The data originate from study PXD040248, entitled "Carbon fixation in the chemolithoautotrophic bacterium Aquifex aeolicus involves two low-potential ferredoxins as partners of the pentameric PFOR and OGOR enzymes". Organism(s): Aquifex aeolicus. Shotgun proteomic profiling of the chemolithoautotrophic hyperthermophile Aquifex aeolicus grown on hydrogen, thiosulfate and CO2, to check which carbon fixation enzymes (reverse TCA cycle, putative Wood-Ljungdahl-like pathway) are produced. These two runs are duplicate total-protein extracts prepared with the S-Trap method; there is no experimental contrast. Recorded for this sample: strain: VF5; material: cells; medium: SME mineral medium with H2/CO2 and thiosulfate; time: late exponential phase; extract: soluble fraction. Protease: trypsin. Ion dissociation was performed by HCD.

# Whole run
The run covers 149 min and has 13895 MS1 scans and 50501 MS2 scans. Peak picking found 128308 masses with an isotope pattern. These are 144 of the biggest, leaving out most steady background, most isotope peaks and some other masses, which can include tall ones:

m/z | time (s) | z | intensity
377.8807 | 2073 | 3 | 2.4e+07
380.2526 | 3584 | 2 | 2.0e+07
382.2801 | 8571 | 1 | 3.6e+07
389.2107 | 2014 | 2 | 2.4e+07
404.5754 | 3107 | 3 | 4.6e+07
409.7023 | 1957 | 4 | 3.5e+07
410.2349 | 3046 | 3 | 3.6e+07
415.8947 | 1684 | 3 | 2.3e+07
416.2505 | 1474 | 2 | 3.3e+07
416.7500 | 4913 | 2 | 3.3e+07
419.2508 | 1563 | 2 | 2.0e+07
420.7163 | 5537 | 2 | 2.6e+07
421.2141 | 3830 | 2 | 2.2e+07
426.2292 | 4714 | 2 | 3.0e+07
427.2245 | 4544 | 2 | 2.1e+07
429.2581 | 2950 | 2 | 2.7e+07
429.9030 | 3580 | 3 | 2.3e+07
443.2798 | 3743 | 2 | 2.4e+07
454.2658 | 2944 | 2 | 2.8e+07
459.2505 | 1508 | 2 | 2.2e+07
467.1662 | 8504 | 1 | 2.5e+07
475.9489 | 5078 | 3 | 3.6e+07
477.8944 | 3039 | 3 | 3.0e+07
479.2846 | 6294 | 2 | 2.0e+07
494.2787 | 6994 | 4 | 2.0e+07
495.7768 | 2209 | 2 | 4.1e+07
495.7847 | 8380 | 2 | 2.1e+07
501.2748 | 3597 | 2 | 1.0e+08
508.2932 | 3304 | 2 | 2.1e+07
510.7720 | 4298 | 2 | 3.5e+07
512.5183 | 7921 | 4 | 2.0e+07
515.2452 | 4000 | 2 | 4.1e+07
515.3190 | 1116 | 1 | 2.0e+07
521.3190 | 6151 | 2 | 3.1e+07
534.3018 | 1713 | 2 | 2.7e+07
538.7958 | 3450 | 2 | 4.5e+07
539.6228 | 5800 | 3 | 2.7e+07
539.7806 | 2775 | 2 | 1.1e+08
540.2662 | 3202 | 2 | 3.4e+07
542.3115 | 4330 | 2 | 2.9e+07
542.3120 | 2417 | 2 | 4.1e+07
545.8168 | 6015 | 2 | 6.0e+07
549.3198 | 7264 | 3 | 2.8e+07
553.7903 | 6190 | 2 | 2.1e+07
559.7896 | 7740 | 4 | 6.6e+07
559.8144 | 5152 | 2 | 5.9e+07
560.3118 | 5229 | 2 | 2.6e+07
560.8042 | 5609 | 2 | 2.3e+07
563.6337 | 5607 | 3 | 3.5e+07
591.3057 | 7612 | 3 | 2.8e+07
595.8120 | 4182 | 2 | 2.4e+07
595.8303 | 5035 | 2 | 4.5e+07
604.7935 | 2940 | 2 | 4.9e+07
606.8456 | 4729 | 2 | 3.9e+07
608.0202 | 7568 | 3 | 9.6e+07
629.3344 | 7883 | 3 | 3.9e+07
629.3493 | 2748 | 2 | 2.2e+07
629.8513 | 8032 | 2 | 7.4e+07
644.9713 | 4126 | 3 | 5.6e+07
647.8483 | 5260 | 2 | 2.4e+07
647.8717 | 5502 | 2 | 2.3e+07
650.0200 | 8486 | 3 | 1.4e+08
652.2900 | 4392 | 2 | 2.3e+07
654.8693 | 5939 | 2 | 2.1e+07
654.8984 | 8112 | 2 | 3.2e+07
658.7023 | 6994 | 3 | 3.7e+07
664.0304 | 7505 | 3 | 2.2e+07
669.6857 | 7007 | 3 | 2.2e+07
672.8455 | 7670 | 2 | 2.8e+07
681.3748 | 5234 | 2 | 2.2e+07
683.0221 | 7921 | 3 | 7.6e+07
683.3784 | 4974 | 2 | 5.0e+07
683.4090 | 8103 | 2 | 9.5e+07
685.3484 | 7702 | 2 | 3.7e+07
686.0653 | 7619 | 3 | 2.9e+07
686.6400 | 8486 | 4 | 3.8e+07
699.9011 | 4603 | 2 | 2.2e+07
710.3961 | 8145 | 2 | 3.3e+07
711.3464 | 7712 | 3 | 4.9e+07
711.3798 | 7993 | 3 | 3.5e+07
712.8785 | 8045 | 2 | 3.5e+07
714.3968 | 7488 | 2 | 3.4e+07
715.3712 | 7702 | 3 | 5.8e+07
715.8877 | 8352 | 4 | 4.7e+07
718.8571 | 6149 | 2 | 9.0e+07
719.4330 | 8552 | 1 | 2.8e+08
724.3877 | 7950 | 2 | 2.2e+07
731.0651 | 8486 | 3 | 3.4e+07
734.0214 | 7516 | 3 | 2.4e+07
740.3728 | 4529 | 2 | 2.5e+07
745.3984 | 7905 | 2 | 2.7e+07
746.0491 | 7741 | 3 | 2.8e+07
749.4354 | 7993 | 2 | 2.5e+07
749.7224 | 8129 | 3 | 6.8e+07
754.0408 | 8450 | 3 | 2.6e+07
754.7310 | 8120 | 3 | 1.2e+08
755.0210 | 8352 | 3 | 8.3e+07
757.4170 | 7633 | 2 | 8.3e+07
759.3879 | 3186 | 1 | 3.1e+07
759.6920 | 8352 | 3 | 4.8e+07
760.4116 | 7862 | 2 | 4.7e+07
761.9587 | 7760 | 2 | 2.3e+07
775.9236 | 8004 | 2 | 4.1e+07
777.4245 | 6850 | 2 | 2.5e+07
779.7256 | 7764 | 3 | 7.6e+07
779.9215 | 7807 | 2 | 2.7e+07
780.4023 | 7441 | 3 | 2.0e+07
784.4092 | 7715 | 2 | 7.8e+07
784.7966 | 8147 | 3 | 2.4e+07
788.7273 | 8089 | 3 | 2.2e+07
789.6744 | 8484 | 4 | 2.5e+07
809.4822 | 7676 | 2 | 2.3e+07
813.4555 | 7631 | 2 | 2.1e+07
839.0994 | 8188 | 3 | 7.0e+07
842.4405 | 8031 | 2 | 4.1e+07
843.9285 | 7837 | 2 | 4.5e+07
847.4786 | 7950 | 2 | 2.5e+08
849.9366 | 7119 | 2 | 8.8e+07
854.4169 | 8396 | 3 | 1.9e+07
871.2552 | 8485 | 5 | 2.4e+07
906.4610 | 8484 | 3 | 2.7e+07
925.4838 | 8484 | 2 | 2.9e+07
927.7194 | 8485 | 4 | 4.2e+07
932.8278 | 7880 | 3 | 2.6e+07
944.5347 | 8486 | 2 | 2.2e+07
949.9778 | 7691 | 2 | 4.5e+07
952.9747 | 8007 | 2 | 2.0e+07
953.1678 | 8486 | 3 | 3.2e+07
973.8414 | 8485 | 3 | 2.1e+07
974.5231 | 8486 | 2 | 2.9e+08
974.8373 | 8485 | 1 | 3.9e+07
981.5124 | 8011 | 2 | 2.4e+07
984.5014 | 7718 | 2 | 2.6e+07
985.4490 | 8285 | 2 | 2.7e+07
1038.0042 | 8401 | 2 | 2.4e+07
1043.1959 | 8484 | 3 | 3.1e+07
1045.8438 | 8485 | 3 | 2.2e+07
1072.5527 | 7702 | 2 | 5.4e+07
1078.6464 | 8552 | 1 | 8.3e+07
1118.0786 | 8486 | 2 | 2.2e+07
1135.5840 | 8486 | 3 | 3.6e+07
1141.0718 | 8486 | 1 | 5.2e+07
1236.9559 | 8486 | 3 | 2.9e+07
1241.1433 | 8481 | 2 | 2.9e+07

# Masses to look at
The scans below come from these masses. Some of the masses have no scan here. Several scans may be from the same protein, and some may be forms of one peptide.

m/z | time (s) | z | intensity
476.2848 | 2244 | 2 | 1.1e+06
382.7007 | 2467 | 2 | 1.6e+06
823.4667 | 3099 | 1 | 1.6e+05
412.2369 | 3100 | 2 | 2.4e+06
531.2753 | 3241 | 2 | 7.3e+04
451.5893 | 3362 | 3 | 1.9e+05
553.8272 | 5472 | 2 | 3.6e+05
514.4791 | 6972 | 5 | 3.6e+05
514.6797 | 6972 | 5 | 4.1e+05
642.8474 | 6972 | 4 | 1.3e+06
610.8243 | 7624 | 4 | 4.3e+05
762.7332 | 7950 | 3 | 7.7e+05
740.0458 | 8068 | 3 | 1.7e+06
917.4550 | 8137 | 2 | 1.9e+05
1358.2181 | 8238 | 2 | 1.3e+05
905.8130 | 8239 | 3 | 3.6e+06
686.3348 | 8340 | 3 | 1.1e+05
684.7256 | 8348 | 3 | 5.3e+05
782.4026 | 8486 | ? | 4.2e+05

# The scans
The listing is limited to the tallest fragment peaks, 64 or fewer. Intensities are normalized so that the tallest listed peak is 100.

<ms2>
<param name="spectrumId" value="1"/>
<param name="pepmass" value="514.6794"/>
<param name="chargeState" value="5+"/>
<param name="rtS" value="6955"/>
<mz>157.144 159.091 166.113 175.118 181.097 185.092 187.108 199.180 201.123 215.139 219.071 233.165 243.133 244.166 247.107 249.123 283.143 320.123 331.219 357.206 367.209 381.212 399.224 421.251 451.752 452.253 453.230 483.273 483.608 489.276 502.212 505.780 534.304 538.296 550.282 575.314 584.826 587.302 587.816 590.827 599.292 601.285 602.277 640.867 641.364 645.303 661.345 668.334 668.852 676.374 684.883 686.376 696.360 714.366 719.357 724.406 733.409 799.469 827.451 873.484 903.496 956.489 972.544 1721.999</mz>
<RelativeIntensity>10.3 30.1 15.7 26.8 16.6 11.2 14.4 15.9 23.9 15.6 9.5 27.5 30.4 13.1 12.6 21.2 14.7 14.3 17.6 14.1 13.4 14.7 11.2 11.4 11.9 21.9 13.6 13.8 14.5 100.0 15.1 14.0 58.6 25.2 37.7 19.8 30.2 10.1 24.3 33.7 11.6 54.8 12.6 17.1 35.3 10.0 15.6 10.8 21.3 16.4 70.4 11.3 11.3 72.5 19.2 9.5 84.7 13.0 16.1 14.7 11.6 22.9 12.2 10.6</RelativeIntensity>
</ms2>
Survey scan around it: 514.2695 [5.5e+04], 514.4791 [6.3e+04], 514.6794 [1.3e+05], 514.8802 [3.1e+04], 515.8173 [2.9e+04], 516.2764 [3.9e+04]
Assigned peaks: 175.118 -> y1 +R, 331.219 -> y2 +R, 166.113 -> y2++, 357.206 -> y6++, 421.251 -> y7++ +K, 534.304 -> y9++ +PE, 584.826 -> y10++ +T, 641.364 -> y11++ +L, 684.883 -> y12++ +S, 733.409 -> y13++ +P, 489.276 -> y13+++, 538.296 -> y14+++ +F, 502.212 -> b4, 601.285 -> b5 +V, 714.366 -> b6 +L, 827.451 -> b7 +L, 956.489 -> b8 +E, 243.133 -> y4-H2O++, 676.374 -> y12-NH3++, 724.406 -> y13-H2O++, 696.360 -> b6-H2O, 686.376 -> a6, 185.092 -> int PS, 201.123 -> int SL, 215.139 -> int LT, 399.224 -> int PSLT, 452.253 -> int PEKP
Top hit: KEDEVLLEFPSLTPEKPLGDRR isolated at M+1
Confidence: 0.99

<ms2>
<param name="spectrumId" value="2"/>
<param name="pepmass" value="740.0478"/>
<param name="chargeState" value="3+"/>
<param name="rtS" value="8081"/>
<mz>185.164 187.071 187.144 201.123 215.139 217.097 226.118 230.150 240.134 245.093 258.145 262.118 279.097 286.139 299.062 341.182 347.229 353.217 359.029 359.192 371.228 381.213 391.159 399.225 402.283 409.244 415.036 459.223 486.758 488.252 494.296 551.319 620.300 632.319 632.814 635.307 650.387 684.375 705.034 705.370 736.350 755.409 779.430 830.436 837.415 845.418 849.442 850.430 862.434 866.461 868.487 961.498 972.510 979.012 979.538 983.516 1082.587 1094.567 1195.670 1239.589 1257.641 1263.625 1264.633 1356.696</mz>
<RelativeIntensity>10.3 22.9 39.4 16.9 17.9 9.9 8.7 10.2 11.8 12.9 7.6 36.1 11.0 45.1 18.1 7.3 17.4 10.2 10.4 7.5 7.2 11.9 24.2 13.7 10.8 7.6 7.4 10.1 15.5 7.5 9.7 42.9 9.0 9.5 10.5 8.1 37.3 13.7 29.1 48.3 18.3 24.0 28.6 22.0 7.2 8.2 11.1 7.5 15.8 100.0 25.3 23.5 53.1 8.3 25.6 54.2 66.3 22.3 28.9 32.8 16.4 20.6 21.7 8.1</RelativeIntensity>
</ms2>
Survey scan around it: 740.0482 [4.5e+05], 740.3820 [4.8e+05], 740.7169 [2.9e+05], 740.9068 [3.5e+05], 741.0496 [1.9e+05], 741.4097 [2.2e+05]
Assigned peaks: 347.229 -> y3 +SIK, 494.296 -> y4 +F, 551.319 -> y5 +G, 650.387 -> y6 +V, 779.430 -> y7 +E, 866.461 -> y8 +S, 979.538 -> y9 +I, 1094.567 -> y10 +D, 1257.641 -> y11 +Y, 1356.696 -> y12 +V, 979.012 -> y17++, 262.118 -> b2 +FN, 391.159 -> b3 +E, 862.434 -> b7, 961.498 -> b8 +V, 1239.589 -> b10 +YD, 620.300 -> b10++, 381.213 -> y7-H2O++, 849.442 -> y8-NH3, 245.093 -> b2-NH3, 286.139 -> int EVG, 341.182 -> int TKE-H2O, 359.192 -> int TKE
Top hit: FNEITKEVYDISEVGFSIK
Confidence: 0.99

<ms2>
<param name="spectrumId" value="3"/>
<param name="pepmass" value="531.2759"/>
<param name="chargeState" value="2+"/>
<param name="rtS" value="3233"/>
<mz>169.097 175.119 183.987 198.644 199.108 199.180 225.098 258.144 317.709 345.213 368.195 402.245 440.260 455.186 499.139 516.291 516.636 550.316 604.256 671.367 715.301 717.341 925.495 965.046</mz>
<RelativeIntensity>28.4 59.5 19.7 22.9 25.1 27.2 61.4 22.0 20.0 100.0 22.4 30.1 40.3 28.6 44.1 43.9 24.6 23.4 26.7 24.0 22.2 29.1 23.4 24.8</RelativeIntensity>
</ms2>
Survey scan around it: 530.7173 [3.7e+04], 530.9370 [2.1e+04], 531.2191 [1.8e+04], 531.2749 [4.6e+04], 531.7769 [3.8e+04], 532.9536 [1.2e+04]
Assigned peaks: 345.213 -> y3 +PTK, 225.098 -> b2 +HS, 604.256 -> b5 +TFM, 717.341 -> b6 +L
Top hit: HSTFMLPTK
Confidence: 0.90

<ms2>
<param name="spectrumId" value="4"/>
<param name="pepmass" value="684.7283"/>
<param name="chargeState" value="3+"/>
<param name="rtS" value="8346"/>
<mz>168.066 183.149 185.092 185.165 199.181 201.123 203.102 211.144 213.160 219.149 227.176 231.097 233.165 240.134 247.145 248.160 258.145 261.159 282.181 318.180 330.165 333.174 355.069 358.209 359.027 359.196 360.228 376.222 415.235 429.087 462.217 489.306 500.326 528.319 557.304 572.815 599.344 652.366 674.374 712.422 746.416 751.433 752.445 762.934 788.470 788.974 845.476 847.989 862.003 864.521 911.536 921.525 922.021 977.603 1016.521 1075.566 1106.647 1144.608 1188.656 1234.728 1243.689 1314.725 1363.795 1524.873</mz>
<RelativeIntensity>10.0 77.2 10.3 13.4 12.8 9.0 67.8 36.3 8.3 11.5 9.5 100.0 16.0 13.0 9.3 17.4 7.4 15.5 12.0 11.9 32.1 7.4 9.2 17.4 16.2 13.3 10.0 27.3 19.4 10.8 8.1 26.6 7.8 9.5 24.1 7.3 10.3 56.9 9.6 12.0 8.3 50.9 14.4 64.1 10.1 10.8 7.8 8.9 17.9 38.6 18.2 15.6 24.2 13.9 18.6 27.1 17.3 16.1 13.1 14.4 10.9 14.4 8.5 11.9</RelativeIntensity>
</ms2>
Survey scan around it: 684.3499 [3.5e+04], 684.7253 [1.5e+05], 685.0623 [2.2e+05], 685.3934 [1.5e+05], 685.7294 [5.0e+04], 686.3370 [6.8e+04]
Assigned peaks: 248.160 -> y2 +TK, 376.222 -> y3 +Q, 489.306 -> y4 +I, 652.366 -> y5 +Y, 751.433 -> y6 +V, 864.521 -> y7 +L, 977.603 -> y8 +I, 1106.647 -> y9 +E, 1234.728 -> y10 +K, 1363.795 -> y11 +E, 788.470 -> y13++ +LV, 862.003 -> y14++ +F, 911.536 -> y15++ +V, 231.097 -> b2 +TE, 330.165 -> b3 +V, 1075.566 -> b9, 1188.656 -> b10 +I, 358.209 -> y3-H2O, 359.196 -> y3-NH3, 203.102 -> a2, 185.165 -> int LV-CO, 199.181 -> int IL-CO, 213.160 -> int LV, 219.149 -> int VF-CO, 227.176 -> int IL, 233.165 -> int FL-CO, 240.134 -> int EK-H2O, 247.145 -> int VF, 258.145 -> int EK, 261.159 -> int FL, 360.228 -> int VFL, 788.974 -> y13++ 13C
Top hit: TEVFLVEKEILVYIQTK
Confidence: 0.99

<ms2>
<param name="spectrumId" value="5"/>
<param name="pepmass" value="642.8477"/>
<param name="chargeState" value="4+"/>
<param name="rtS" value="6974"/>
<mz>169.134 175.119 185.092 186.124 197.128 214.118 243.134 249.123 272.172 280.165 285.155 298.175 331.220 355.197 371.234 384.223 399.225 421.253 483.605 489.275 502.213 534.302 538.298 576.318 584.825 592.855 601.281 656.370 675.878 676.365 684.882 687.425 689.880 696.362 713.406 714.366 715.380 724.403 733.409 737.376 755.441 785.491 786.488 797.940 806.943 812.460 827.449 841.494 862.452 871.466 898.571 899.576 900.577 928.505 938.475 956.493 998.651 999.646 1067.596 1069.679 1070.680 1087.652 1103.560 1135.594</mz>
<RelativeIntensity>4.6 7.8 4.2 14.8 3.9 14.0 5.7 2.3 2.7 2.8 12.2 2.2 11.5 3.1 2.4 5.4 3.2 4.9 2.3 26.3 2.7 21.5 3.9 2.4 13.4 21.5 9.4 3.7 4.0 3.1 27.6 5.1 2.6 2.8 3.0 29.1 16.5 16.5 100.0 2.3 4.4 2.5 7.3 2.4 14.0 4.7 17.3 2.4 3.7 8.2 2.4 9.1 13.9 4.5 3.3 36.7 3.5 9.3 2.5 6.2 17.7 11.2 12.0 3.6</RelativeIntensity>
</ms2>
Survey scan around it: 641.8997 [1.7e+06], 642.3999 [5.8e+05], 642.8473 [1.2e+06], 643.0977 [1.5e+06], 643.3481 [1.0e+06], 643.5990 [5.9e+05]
Assigned peaks: 175.119 -> y1 +R, 331.220 -> y2 +R, 713.406 -> y6, 841.494 -> y7 +K, 421.253 -> y7++, 1067.596 -> y9 +PE, 534.302 -> y9++, 584.825 -> y10++ +T, 684.882 -> y12++ +SL, 733.409 -> y13++ +P, 489.275 -> y13+++, 806.943 -> y14++ +F, 538.298 -> y14+++, 871.466 -> y15++ +E, 502.213 -> b4, 601.281 -> b5 +V, 714.366 -> b6 +L, 827.449 -> b7 +L, 956.493 -> b8 +E, 1103.560 -> b9 +F, 243.134 -> y4-H2O++, 675.878 -> y12-H2O++, 676.365 -> y12-NH3++, 724.403 -> y13-H2O++, 797.940 -> y14-H2O++, 862.452 -> y15-H2O++, 696.362 -> b6-H2O, 938.475 -> b8-H2O, 185.092 -> int PS, 280.165 -> int PSL-H2O, 298.175 -> int PSL, 355.197 -> int PEK, 399.225 -> int PSLT
Top hit: KEDEVLLEFPSLTPEKPLGDRR
Confidence: 0.99
Looks chimeric with: NVAVIVAQQVLK [z=2] - 214.118 -> b2, 285.155 -> b3, 384.223 -> b4, 785.491 -> y7, 898.571 -> y8

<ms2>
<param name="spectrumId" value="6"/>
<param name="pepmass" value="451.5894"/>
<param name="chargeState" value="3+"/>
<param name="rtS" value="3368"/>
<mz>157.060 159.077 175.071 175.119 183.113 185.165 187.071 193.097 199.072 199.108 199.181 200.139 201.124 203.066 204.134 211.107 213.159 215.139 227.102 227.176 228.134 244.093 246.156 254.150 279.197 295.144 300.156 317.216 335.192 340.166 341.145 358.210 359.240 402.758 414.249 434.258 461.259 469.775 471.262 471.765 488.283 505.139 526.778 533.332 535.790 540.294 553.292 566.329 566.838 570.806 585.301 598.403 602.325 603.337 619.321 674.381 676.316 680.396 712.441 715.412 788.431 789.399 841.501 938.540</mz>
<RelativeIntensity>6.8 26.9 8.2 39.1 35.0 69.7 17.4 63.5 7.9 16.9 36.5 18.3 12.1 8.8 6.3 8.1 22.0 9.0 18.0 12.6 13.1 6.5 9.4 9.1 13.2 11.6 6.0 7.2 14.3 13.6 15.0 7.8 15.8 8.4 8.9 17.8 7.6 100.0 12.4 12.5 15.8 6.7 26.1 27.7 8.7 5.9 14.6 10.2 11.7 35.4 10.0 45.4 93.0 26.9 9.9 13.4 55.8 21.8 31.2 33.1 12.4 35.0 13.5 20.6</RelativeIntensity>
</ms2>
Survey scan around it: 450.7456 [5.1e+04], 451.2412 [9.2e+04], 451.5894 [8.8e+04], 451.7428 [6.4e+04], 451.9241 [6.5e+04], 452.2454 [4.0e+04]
Assigned peaks: 175.119 -> y1 +R, 598.403 -> y5, 712.441 -> y6 +N, 841.501 -> y7 +E, 938.540 -> y8 +P, 469.775 -> y8++, 570.806 -> y10++ +SD, 213.159 -> b2 +VL, 540.294 -> b10++, 461.259 -> y8-NH3++, 185.165 -> a2, 341.145 -> int PEN
Top hit: VLSDPENPVKVR
Confidence: 0.99

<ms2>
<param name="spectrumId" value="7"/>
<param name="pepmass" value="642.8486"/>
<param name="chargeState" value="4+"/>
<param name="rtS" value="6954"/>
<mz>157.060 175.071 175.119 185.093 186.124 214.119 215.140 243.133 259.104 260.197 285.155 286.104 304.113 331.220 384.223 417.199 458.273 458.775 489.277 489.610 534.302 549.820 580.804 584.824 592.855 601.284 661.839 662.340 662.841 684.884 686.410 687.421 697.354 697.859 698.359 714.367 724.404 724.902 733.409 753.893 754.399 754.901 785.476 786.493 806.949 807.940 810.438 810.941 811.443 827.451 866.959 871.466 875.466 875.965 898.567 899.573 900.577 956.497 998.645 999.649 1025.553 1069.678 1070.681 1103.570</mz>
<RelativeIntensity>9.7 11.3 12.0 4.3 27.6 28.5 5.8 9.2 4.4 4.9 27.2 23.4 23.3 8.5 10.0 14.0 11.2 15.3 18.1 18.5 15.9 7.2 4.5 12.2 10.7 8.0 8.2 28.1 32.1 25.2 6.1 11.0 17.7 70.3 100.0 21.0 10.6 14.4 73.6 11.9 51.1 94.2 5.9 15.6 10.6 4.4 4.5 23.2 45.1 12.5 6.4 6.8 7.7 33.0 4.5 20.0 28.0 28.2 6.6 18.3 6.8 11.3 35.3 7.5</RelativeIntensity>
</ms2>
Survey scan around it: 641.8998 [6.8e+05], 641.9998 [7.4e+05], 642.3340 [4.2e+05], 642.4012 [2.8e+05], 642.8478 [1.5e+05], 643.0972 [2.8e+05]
Same precursor as scan 5 and at about the same time. The peaks in common include scan 5's y2, y9++, y10++, y12++, y13++, y13+++, y14++ and y15++.
Assigned peaks: 175.119 -> y1 +R, 331.220 -> y2 +R, 534.302 -> y9++, 584.824 -> y10++ +T, 684.884 -> y12++ +SL, 733.409 -> y13++ +P, 489.277 -> y13+++, 806.949 -> y14++ +F, 871.466 -> y15++ +E, 601.284 -> b5, 714.367 -> b6 +L, 827.451 -> b7 +L, 956.497 -> b8 +E, 1103.570 -> b9 +F, 243.133 -> y4-H2O++, 724.404 -> y13-H2O++, 724.902 -> y13-NH3++, 489.610 -> y13+++ 13C
Top hit: KEDEVLLEFPSLTPEKPLGDRR
Confidence: 0.90

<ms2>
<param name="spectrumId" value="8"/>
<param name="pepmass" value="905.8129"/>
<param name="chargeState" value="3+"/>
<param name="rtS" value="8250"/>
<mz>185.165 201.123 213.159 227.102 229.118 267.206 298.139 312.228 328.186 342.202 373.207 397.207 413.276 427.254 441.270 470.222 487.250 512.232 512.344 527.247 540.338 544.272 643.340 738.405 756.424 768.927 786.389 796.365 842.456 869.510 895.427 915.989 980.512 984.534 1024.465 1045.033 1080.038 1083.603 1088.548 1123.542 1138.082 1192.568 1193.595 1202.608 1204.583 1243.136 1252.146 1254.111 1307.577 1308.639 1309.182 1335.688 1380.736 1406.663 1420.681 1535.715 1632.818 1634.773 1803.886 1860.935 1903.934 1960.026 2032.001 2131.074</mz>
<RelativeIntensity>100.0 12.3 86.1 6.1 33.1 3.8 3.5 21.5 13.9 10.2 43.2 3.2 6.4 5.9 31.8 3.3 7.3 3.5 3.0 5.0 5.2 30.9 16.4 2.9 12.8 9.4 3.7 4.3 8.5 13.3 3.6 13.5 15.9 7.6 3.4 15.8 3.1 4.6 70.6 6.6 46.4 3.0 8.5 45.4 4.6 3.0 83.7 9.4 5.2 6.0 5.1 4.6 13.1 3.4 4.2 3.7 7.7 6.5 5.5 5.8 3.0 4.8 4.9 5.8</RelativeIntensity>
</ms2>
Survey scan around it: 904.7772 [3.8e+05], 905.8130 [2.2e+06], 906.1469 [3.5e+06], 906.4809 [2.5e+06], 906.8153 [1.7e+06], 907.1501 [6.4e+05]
Assigned peaks: 373.207 -> y3 +PEK, 487.250 -> y4 +N, 544.272 -> y5 +G, 643.340 -> y6 +V, 869.510 -> y8 +IL, 984.534 -> y9 +D, 1083.603 -> y10 +V, 1380.736 -> y13 +PAE, 768.927 -> y14++ +R, 842.456 -> y15++ +F, 915.989 -> y16++ +F, 1045.033 -> y18++ +EE, 1088.548 -> y19++ +S, 1138.082 -> y20++ +V, 1202.608 -> y21++ +E, 1252.146 -> y22++ +V, 213.159 -> b2 +VI, 312.228 -> b3 +V, 441.270 -> b4 +E, 540.338 -> b5 +V, 1335.688 -> b11, 1632.818 -> b14 +PAE, 980.512 -> b17++ +VDI, 470.222 -> y4-NH3, 527.247 -> y5-NH3, 1080.038 -> y19-NH3++, 1193.595 -> y21-H2O++, 1243.136 -> y22-H2O++, 738.405 -> b7-H2O, 185.165 -> a2, 413.276 -> a4, 512.344 -> a5, 201.123 -> int VE-CO, 227.102 -> int PE, 229.118 -> int VE, 298.139 -> int PAE, 328.186 -> int VEV, 342.202 -> int IVE, 397.207 -> int PAEV, 512.232 -> int PAEVD
Top hit: VIVEVSEEFFRPAEVDILVGNPEK
Confidence: 0.99

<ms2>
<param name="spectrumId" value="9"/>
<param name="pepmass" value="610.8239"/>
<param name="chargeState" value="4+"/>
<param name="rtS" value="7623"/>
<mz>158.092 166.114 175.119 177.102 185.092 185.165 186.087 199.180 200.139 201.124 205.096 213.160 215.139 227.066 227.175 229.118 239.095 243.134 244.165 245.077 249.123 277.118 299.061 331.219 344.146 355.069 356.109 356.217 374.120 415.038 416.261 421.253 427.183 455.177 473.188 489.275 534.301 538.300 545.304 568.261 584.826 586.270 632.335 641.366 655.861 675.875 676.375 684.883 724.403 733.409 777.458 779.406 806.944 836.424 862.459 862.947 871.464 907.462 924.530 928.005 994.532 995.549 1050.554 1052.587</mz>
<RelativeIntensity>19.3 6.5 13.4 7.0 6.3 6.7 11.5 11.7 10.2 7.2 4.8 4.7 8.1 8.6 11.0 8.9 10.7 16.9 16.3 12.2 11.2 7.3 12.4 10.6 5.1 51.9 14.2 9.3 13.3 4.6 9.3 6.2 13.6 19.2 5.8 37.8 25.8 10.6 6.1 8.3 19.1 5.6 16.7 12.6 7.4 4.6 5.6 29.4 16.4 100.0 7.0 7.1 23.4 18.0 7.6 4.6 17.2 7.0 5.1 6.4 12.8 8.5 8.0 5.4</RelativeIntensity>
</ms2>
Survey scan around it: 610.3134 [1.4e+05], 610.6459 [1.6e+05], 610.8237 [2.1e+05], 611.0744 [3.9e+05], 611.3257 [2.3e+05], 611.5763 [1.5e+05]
Compared with scan 5, this peptide measures about 128.10 Da lighter. The peaks in common include scan 5's y9++, y10++, y12++, y13++, y13+++, y14++, y14+++ and y15++. Shifted by that mass: scan 5's b4 to 374.120 (b3 here), b5 to 473.188 (b4 here), b6 to 586.270 (b5 here).
Assigned peaks: 175.119 -> y1 +R, 331.219 -> y2 +R, 166.114 -> y2++, 421.253 -> y7++, 534.301 -> y9++ +PE, 584.826 -> y10++ +T, 641.366 -> y11++ +L, 684.883 -> y12++ +S, 733.409 -> y13++ +P, 489.275 -> y13+++, 806.944 -> y14++ +F, 538.300 -> y14+++, 871.464 -> y15++ +E, 928.005 -> y16++ +L, 245.077 -> b2 +ED, 374.120 -> b3 +E, 473.188 -> b4 +V, 586.270 -> b5 +L, 158.092 -> y1-NH3, 243.134 -> y4-H2O++, 675.875 -> y12-H2O++, 676.375 -> y12-NH3++, 724.403 -> y13-H2O++, 862.459 -> y15-H2O++, 862.947 -> y15-NH3++, 227.066 -> b2-H2O, 356.109 -> b3-H2O, 455.177 -> b4-H2O, 568.261 -> b5-H2O, 185.092 -> int PS, 185.165 -> int VL-CO, 199.180 -> int LL-CO, 201.124 -> int SL, 213.160 -> int VL, 215.139 -> int LT, 227.175 -> int LL, 229.118 -> int EV, 249.123 -> int EF-CO, 277.118 -> int EF, 344.146 -> int DEV, 356.217 -> int LLE
Top hit: EDEVLLEFPSLTPEKPLGDRR
Confidence: 0.99
Looks chimeric with: LGAIHSVVFAGFSEGALR [z=3] - 416.261 -> y4, 545.304 -> y5, 632.335 -> y6, 777.458 -> b8, 779.406 -> y7, 836.424 -> y8, 907.462 -> y9, 924.530 -> b9, 1052.587 -> b11

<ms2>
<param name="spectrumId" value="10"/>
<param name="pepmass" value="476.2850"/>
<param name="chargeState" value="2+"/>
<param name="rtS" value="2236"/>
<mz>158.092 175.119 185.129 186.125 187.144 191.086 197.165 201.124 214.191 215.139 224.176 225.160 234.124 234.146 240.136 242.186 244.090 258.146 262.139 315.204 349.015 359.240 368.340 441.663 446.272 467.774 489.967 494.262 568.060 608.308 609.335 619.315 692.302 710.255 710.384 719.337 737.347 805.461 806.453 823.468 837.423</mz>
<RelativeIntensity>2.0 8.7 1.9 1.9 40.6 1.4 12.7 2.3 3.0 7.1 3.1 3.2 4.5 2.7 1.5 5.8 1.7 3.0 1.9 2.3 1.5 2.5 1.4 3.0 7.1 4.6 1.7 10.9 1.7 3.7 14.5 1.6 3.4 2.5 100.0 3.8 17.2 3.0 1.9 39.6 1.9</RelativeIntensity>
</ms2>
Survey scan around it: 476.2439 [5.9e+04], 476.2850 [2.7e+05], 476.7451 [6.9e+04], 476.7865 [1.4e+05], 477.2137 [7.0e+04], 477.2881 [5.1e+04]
Assigned peaks: 175.119 -> y1 +R, 359.240 -> y3 +LA, 446.272 -> y4 +S, 609.335 -> y5 +Y, 710.384 -> y6 +T, 823.468 -> y7 +I, 242.186 -> b2 +KI, 158.092 -> y1-NH3, 805.461 -> y7-H2O, 224.176 -> b2-H2O, 225.160 -> b2-NH3, 214.191 -> a2, 467.774 -> precursor-NH3++, 185.129 -> int LA, 187.144 -> int IT-CO, 201.124 -> int SL, 215.139 -> int IT
Top hit: KITYSLAR
Confidence: 0.99

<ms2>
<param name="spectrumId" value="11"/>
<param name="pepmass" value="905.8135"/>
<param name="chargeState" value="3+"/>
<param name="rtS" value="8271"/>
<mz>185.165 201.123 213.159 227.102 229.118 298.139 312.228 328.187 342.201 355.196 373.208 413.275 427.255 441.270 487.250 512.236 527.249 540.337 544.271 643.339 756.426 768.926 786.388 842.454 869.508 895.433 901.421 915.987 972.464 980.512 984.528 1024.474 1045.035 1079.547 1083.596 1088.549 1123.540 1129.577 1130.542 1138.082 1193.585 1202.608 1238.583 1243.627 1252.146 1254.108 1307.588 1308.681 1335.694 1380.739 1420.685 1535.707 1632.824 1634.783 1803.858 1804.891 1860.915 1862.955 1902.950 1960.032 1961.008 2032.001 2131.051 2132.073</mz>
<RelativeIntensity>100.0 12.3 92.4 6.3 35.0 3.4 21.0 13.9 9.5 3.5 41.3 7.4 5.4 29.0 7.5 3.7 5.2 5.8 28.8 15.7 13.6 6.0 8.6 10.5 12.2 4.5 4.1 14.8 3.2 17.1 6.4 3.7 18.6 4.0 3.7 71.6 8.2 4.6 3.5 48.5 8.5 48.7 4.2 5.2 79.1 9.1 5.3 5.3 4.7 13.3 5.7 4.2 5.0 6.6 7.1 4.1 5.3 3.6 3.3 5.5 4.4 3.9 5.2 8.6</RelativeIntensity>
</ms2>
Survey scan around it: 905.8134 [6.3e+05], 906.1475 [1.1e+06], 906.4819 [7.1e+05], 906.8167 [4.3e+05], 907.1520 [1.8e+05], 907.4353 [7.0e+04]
The same precursor as scan 8 and at about the same time. Shared peaks include scan 8's y14++, y15++, y16++, y18++, y19++, y20++, y21++ and y22++.
Assigned peaks: 373.208 -> y3 +PEK, 487.250 -> y4 +N, 544.271 -> y5 +G, 643.339 -> y6 +V, 869.508 -> y8 +IL, 984.528 -> y9 +D, 1083.596 -> y10 +V, 1380.739 -> y13 +PAE, 768.926 -> y14++ +R, 842.454 -> y15++ +F, 915.987 -> y16++ +F, 1045.035 -> y18++ +EE, 1088.549 -> y19++ +S, 1138.082 -> y20++ +V, 1202.608 -> y21++ +E, 1252.146 -> y22++ +V, 1308.681 -> y23++ +I, 213.159 -> b2 +VI, 312.228 -> b3 +V, 441.270 -> b4 +E, 540.337 -> b5 +V, 1335.694 -> b11, 1632.824 -> b14 +PAE, 980.512 -> b17++ +VDI, 355.196 -> y3-H2O, 527.249 -> y5-NH3, 1079.547 -> y19-H2O++, 1129.577 -> y20-NH3++, 1193.585 -> y21-H2O++, 1243.627 -> y22-NH3++, 185.165 -> a2, 413.275 -> a4, 201.123 -> int VE-CO, 227.102 -> int PE, 229.118 -> int VE, 298.139 -> int PAE, 328.187 -> int VEV, 342.201 -> int IVE, 512.236 -> int PAEVD
Top hit: VIVEVSEEFFRPAEVDILVGNPEK
Confidence: 0.99

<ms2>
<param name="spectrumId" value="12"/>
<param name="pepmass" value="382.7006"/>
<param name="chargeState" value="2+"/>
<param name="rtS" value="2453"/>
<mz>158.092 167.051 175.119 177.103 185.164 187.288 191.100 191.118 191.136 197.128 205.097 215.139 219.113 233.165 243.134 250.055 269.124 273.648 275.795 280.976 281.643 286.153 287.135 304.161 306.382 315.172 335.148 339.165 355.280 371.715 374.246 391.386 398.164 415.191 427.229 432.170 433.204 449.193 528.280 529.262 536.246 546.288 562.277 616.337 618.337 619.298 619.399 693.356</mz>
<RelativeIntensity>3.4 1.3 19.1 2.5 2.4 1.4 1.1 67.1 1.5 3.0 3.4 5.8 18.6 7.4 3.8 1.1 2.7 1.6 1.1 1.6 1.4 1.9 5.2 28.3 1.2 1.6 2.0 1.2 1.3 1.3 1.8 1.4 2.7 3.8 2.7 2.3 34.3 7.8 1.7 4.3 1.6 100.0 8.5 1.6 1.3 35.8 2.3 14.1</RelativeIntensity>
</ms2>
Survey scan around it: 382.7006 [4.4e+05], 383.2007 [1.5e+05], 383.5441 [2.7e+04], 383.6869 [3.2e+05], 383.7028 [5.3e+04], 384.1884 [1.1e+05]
Assigned peaks: nothing assigned
Top hit: none found

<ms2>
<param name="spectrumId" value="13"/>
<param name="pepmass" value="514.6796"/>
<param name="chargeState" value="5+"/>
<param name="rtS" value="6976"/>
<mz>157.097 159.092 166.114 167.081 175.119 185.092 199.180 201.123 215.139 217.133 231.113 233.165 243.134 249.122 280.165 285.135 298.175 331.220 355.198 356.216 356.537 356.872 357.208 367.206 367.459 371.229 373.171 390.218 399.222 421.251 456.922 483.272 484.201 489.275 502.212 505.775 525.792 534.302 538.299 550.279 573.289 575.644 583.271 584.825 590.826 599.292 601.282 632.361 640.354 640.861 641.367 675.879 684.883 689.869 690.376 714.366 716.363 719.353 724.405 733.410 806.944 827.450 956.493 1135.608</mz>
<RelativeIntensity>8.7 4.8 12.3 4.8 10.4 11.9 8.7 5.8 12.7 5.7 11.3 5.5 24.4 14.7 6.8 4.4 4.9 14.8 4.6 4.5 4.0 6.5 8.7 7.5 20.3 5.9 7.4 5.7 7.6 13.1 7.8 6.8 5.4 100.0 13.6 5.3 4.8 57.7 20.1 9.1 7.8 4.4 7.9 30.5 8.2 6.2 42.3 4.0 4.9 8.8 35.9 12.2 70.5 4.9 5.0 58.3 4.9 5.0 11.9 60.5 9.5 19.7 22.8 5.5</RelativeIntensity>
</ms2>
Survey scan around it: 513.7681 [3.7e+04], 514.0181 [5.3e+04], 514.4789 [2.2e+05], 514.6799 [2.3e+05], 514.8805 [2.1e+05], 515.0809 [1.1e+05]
Assigned peaks: 175.119 -> y1 +R, 331.220 -> y2 +R, 166.114 -> y2++, 357.208 -> y6++, 421.251 -> y7++ +K, 534.302 -> y9++ +PE, 356.537 -> y9+++, 584.825 -> y10++ +T, 390.218 -> y10+++, 641.367 -> y11++ +L, 684.883 -> y12++ +S, 456.922 -> y12+++, 733.410 -> y13++ +P, 489.275 -> y13+++, 806.944 -> y14++ +F, 538.299 -> y14+++, 373.171 -> b3 +KED, 502.212 -> b4 +E, 601.282 -> b5 +V, 714.366 -> b6 +L, 827.450 -> b7 +L, 956.493 -> b8 +E, 243.134 -> y4-H2O++, 525.792 -> y9-NH3++, 632.361 -> y11-H2O++, 675.879 -> y12-H2O++, 724.405 -> y13-H2O++, 484.201 -> b4-H2O, 583.271 -> b5-H2O, 573.289 -> a5, 157.097 -> int PS-CO, 167.081 -> int PS-H2O, 185.092 -> int PS, 201.123 -> int SL, 215.139 -> int LT, 280.165 -> int PSL-H2O, 298.175 -> int PSL, 355.198 -> int PEK, 356.216 -> int LLE, 399.222 -> int PSLT, 356.872 -> y9+++ 13C
Top hit: KEDEVLLEFPSLTPEKPLGDRR isolated at M+1
Confidence: 0.99

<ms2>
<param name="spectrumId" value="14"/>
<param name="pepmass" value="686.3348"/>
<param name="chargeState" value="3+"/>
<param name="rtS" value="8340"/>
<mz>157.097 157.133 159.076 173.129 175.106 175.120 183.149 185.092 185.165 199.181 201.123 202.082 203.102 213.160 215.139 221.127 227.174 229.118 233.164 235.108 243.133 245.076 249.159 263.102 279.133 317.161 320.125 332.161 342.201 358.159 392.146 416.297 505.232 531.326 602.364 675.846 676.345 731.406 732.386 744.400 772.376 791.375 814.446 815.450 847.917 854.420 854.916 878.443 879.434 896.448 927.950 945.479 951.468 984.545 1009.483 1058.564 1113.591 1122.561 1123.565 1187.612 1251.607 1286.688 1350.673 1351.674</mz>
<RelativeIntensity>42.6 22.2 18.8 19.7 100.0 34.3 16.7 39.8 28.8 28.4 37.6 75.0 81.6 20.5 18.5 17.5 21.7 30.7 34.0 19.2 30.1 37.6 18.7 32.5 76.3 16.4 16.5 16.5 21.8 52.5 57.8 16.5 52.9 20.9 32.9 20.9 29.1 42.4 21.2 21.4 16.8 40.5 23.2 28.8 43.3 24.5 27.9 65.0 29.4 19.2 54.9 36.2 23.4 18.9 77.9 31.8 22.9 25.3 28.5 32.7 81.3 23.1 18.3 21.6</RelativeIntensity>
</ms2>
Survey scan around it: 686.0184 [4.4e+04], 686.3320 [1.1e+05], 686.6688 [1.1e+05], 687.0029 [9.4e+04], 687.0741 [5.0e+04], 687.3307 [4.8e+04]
Assigned peaks: 175.120 -> y1 +R, 416.297 -> y3 +LK, 531.326 -> y4 +D, 602.364 -> y5 +A, 731.406 -> y6 +E, 878.443 -> y7 +M(+15.99), 1009.483 -> y8 +M, 1122.561 -> y9 +I, 1251.607 -> y10 +E, 1350.673 -> y11 +V, 675.846 -> y11++, 732.386 -> y12++ +L, 854.420 -> y14++ +DE, 927.950 -> y15++ +F, 203.102 -> b2 +TT, 814.446 -> y7-CH4SO, 945.479 -> y8-CH4SO, 1058.564 -> y9-CH4SO, 1187.612 -> y10-CH4SO, 1286.688 -> y11-CH4SO, 185.092 -> b2-H2O, 332.161 -> b3-H2O, 175.106 -> a2, 342.201 -> int ELV, 358.159 -> int DEL, 392.146 -> int FDE, 505.232 -> int FDEL, 676.345 -> y11++ 13C, 854.916 -> y14++ 13C, 1123.565 -> y9 13C, 1351.674 -> y11 13C
Top hit: TTFDELVEIMM(+15.99)EADLKR
Confidence: 0.98

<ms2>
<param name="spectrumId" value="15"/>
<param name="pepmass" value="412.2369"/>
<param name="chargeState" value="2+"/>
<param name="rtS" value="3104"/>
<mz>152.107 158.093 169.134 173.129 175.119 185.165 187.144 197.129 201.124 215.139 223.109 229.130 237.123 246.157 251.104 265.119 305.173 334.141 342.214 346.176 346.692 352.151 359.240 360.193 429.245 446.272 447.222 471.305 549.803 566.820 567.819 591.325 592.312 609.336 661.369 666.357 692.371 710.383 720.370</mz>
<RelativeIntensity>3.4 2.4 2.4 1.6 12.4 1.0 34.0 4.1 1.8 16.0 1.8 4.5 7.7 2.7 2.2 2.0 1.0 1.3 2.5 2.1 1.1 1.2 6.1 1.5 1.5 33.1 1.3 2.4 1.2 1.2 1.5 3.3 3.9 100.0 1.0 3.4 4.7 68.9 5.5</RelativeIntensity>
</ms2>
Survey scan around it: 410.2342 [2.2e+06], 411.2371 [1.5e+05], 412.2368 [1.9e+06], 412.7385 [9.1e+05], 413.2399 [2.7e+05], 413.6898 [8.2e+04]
Relative to scan 10, the neutral mass is about 128.10 Da lighter. Shared peaks include that scan's y1, y3, y4, y5 and y6.
Assigned peaks: 175.119 -> y1 +R, 246.157 -> y2 +A, 359.240 -> y3 +L, 446.272 -> y4 +S, 609.336 -> y5 +Y, 305.173 -> y5++, 710.383 -> y6 +T, 215.139 -> b2 +IT, 158.093 -> y1-NH3, 229.130 -> y2-NH3, 342.214 -> y3-NH3, 429.245 -> y4-NH3, 591.325 -> y5-H2O, 592.312 -> y5-NH3, 692.371 -> y6-H2O, 346.692 -> y6-H2O++, 197.129 -> b2-H2O, 360.193 -> b3-H2O, 447.222 -> b4-H2O, 187.144 -> a2, 173.129 -> int SL-CO, 201.124 -> int SL, 223.109 -> int YS-CO, 237.123 -> int TY-CO, 251.104 -> int YS, 265.119 -> int TY, 334.141 -> int TYS-H2O, 352.151 -> int TYS
Top hit: ITYSLAR
Confidence: 0.99

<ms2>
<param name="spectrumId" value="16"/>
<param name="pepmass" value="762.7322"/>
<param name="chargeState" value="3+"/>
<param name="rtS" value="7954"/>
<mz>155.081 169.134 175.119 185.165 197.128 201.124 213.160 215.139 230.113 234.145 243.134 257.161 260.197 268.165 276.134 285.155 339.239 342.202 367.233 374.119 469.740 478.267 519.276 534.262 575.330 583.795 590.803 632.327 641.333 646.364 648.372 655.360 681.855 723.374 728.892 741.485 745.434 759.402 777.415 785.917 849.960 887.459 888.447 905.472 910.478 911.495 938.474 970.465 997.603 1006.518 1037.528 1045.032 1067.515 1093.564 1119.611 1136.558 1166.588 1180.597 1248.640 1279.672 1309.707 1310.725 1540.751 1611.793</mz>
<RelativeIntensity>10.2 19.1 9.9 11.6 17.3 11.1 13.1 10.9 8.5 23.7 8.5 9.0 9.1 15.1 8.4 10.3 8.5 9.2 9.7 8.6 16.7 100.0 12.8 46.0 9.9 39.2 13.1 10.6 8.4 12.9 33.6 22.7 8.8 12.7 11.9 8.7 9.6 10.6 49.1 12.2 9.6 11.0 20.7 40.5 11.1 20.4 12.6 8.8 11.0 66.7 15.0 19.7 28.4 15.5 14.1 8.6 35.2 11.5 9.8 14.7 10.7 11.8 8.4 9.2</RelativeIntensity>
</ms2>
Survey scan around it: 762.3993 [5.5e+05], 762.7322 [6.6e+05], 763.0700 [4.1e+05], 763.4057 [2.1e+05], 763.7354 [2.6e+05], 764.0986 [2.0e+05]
Assigned peaks: 175.119 -> y1 +R, 911.495 -> y8, 1309.707 -> y12, 655.360 -> y12++, 728.892 -> y13++ +F, 849.960 -> y15++ +LE, 374.119 -> b3 +EDE
Top hit: EDEVLLEFPSLTPEKPLGDR isolated at M+2
Confidence: 0.60

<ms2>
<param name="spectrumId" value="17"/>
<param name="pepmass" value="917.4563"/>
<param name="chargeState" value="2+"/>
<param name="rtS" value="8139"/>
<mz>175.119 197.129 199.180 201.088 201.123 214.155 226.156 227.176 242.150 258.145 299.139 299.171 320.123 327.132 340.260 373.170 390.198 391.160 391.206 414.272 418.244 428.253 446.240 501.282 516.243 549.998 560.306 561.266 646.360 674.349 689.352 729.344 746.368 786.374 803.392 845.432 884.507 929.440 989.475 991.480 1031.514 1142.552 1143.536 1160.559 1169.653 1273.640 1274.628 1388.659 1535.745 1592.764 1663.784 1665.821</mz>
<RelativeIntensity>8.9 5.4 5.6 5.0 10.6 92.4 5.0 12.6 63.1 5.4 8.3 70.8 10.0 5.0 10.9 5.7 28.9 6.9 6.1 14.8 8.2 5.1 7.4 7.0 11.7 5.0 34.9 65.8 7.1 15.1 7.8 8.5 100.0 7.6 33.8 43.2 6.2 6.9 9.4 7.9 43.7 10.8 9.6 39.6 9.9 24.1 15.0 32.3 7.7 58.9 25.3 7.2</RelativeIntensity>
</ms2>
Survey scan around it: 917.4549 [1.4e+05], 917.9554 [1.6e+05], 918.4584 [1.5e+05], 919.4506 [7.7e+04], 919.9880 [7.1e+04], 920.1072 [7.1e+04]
Assigned peaks: 390.198 -> y3 +NEK, 560.306 -> y5 +GI, 689.352 -> y6 +E, 746.368 -> y7 +G, 845.432 -> y8 +V, 1031.514 -> y9 +W, 1160.559 -> y10 +E, 1273.640 -> y11 +I, 1388.659 -> y12 +D, 1535.745 -> y13 +F, 1592.764 -> y14 +G, 1663.784 -> y15 +A, 242.150 -> b2 +(+57.02)-IA, 299.171 -> b3 +G, 446.240 -> b4 +F, 561.266 -> b5 +D, 674.349 -> b6 +I, 803.392 -> b7 +E, 989.475 -> b8 +W, 258.145 -> y2-H2O, 373.170 -> y3-NH3, 729.344 -> y7-NH3, 1142.552 -> y10-H2O, 1143.536 -> y10-NH3, 214.155 -> a2, 418.244 -> a4, 646.360 -> a6, 320.123 -> int GFD, 391.160 -> int AGFD
Top hit: (+57.02)-IAGFDIEWVGEGINEK
Confidence: 0.85

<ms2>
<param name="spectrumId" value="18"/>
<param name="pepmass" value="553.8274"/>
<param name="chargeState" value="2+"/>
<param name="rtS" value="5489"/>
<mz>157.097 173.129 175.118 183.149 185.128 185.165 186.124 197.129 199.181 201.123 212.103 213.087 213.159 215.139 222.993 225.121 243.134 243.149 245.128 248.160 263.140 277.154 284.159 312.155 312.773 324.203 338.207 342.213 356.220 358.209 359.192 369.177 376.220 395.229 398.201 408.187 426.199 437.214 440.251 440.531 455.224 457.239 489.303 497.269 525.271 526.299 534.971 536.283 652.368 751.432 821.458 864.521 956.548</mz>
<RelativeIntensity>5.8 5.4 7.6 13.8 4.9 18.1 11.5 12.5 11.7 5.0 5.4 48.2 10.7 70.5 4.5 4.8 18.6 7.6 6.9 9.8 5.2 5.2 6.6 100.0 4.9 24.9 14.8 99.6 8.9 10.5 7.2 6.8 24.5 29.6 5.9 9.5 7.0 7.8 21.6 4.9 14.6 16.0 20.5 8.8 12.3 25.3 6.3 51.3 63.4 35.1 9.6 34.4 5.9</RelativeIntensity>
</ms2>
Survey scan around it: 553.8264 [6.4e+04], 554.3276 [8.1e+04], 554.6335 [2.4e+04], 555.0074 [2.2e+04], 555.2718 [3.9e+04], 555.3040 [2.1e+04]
Relative to scan 4, this peptide measures about 945.52 Da lighter. Shared peaks include scan 4's y2, y3, y4, y5, y6 and y7. Shifted by that mass: that scan's b10 to 243.134 (b2 here).
Assigned peaks: 248.160 -> y2 +TK, 376.220 -> y3 +Q, 489.303 -> y4 +I, 652.368 -> y5 +Y, 751.432 -> y6 +V, 864.521 -> y7 +L, 243.134 -> b2 +EI, 356.220 -> b3 +L, 358.209 -> y3-H2O, 359.192 -> y3-NH3, 225.121 -> b2-H2O, 338.207 -> b3-H2O, 215.139 -> a2
Top hit: EILVYIQTK
Confidence: 0.99

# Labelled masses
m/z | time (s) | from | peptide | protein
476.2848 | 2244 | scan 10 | KITYSLAR | rfbD
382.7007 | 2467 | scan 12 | unassigned | -
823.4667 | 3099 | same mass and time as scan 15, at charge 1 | ITYSLAR | rfbD
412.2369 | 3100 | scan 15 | ITYSLAR | rfbD
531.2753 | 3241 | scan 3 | HSTFMLPTK | aq_820
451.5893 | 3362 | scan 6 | VLSDPENPVKVR | aq_820
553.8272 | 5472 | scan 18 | EILVYIQTK | aq_820
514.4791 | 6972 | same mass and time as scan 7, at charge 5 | KEDEVLLEFPSLTPEKPLGDRR | aq_820
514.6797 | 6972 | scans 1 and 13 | KEDEVLLEFPSLTPEKPLGDRR isolated at M+1 | aq_820
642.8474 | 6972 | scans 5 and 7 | KEDEVLLEFPSLTPEKPLGDRR | aq_820
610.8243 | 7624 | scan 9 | EDEVLLEFPSLTPEKPLGDRR | aq_820
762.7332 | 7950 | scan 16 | EDEVLLEFPSLTPEKPLGDR isolated at M+2 (uncertain) | aq_820, if the peptide is right
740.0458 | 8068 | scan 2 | FNEITKEVYDISEVGFSIK | aq_820
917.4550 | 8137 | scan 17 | (+57.02)-IAGFDIEWVGEGINEK | rfbD
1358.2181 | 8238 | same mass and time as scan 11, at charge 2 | VIVEVSEEFFRPAEVDILVGNPEK | rfbD
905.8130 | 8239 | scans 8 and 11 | VIVEVSEEFFRPAEVDILVGNPEK | rfbD
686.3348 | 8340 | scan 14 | TTFDELVEIMM(+15.99)EADLKR | rfbD
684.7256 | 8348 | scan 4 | TEVFLVEKEILVYIQTK | aq_820
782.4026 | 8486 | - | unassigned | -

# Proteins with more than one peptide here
- Scans 1, 2, 3, 4, 5, 6, 7, 9, 13 and 18: 7 peptides of Uncharacterized protein aq_820 (aq_820, O67001). These scans cover residues 5-21, 52-60, 65-86 and 90-120 of its 198 residues. Scan 16 may belong here too.
- Scans 8, 10, 11, 14, 15 and 17: 5 peptides of GDP-mannose 4,6-dehydratase (rfbD, O67175). These scans cover residues 194-201, 263-278, 287-310 and 321-337 of its 345 residues.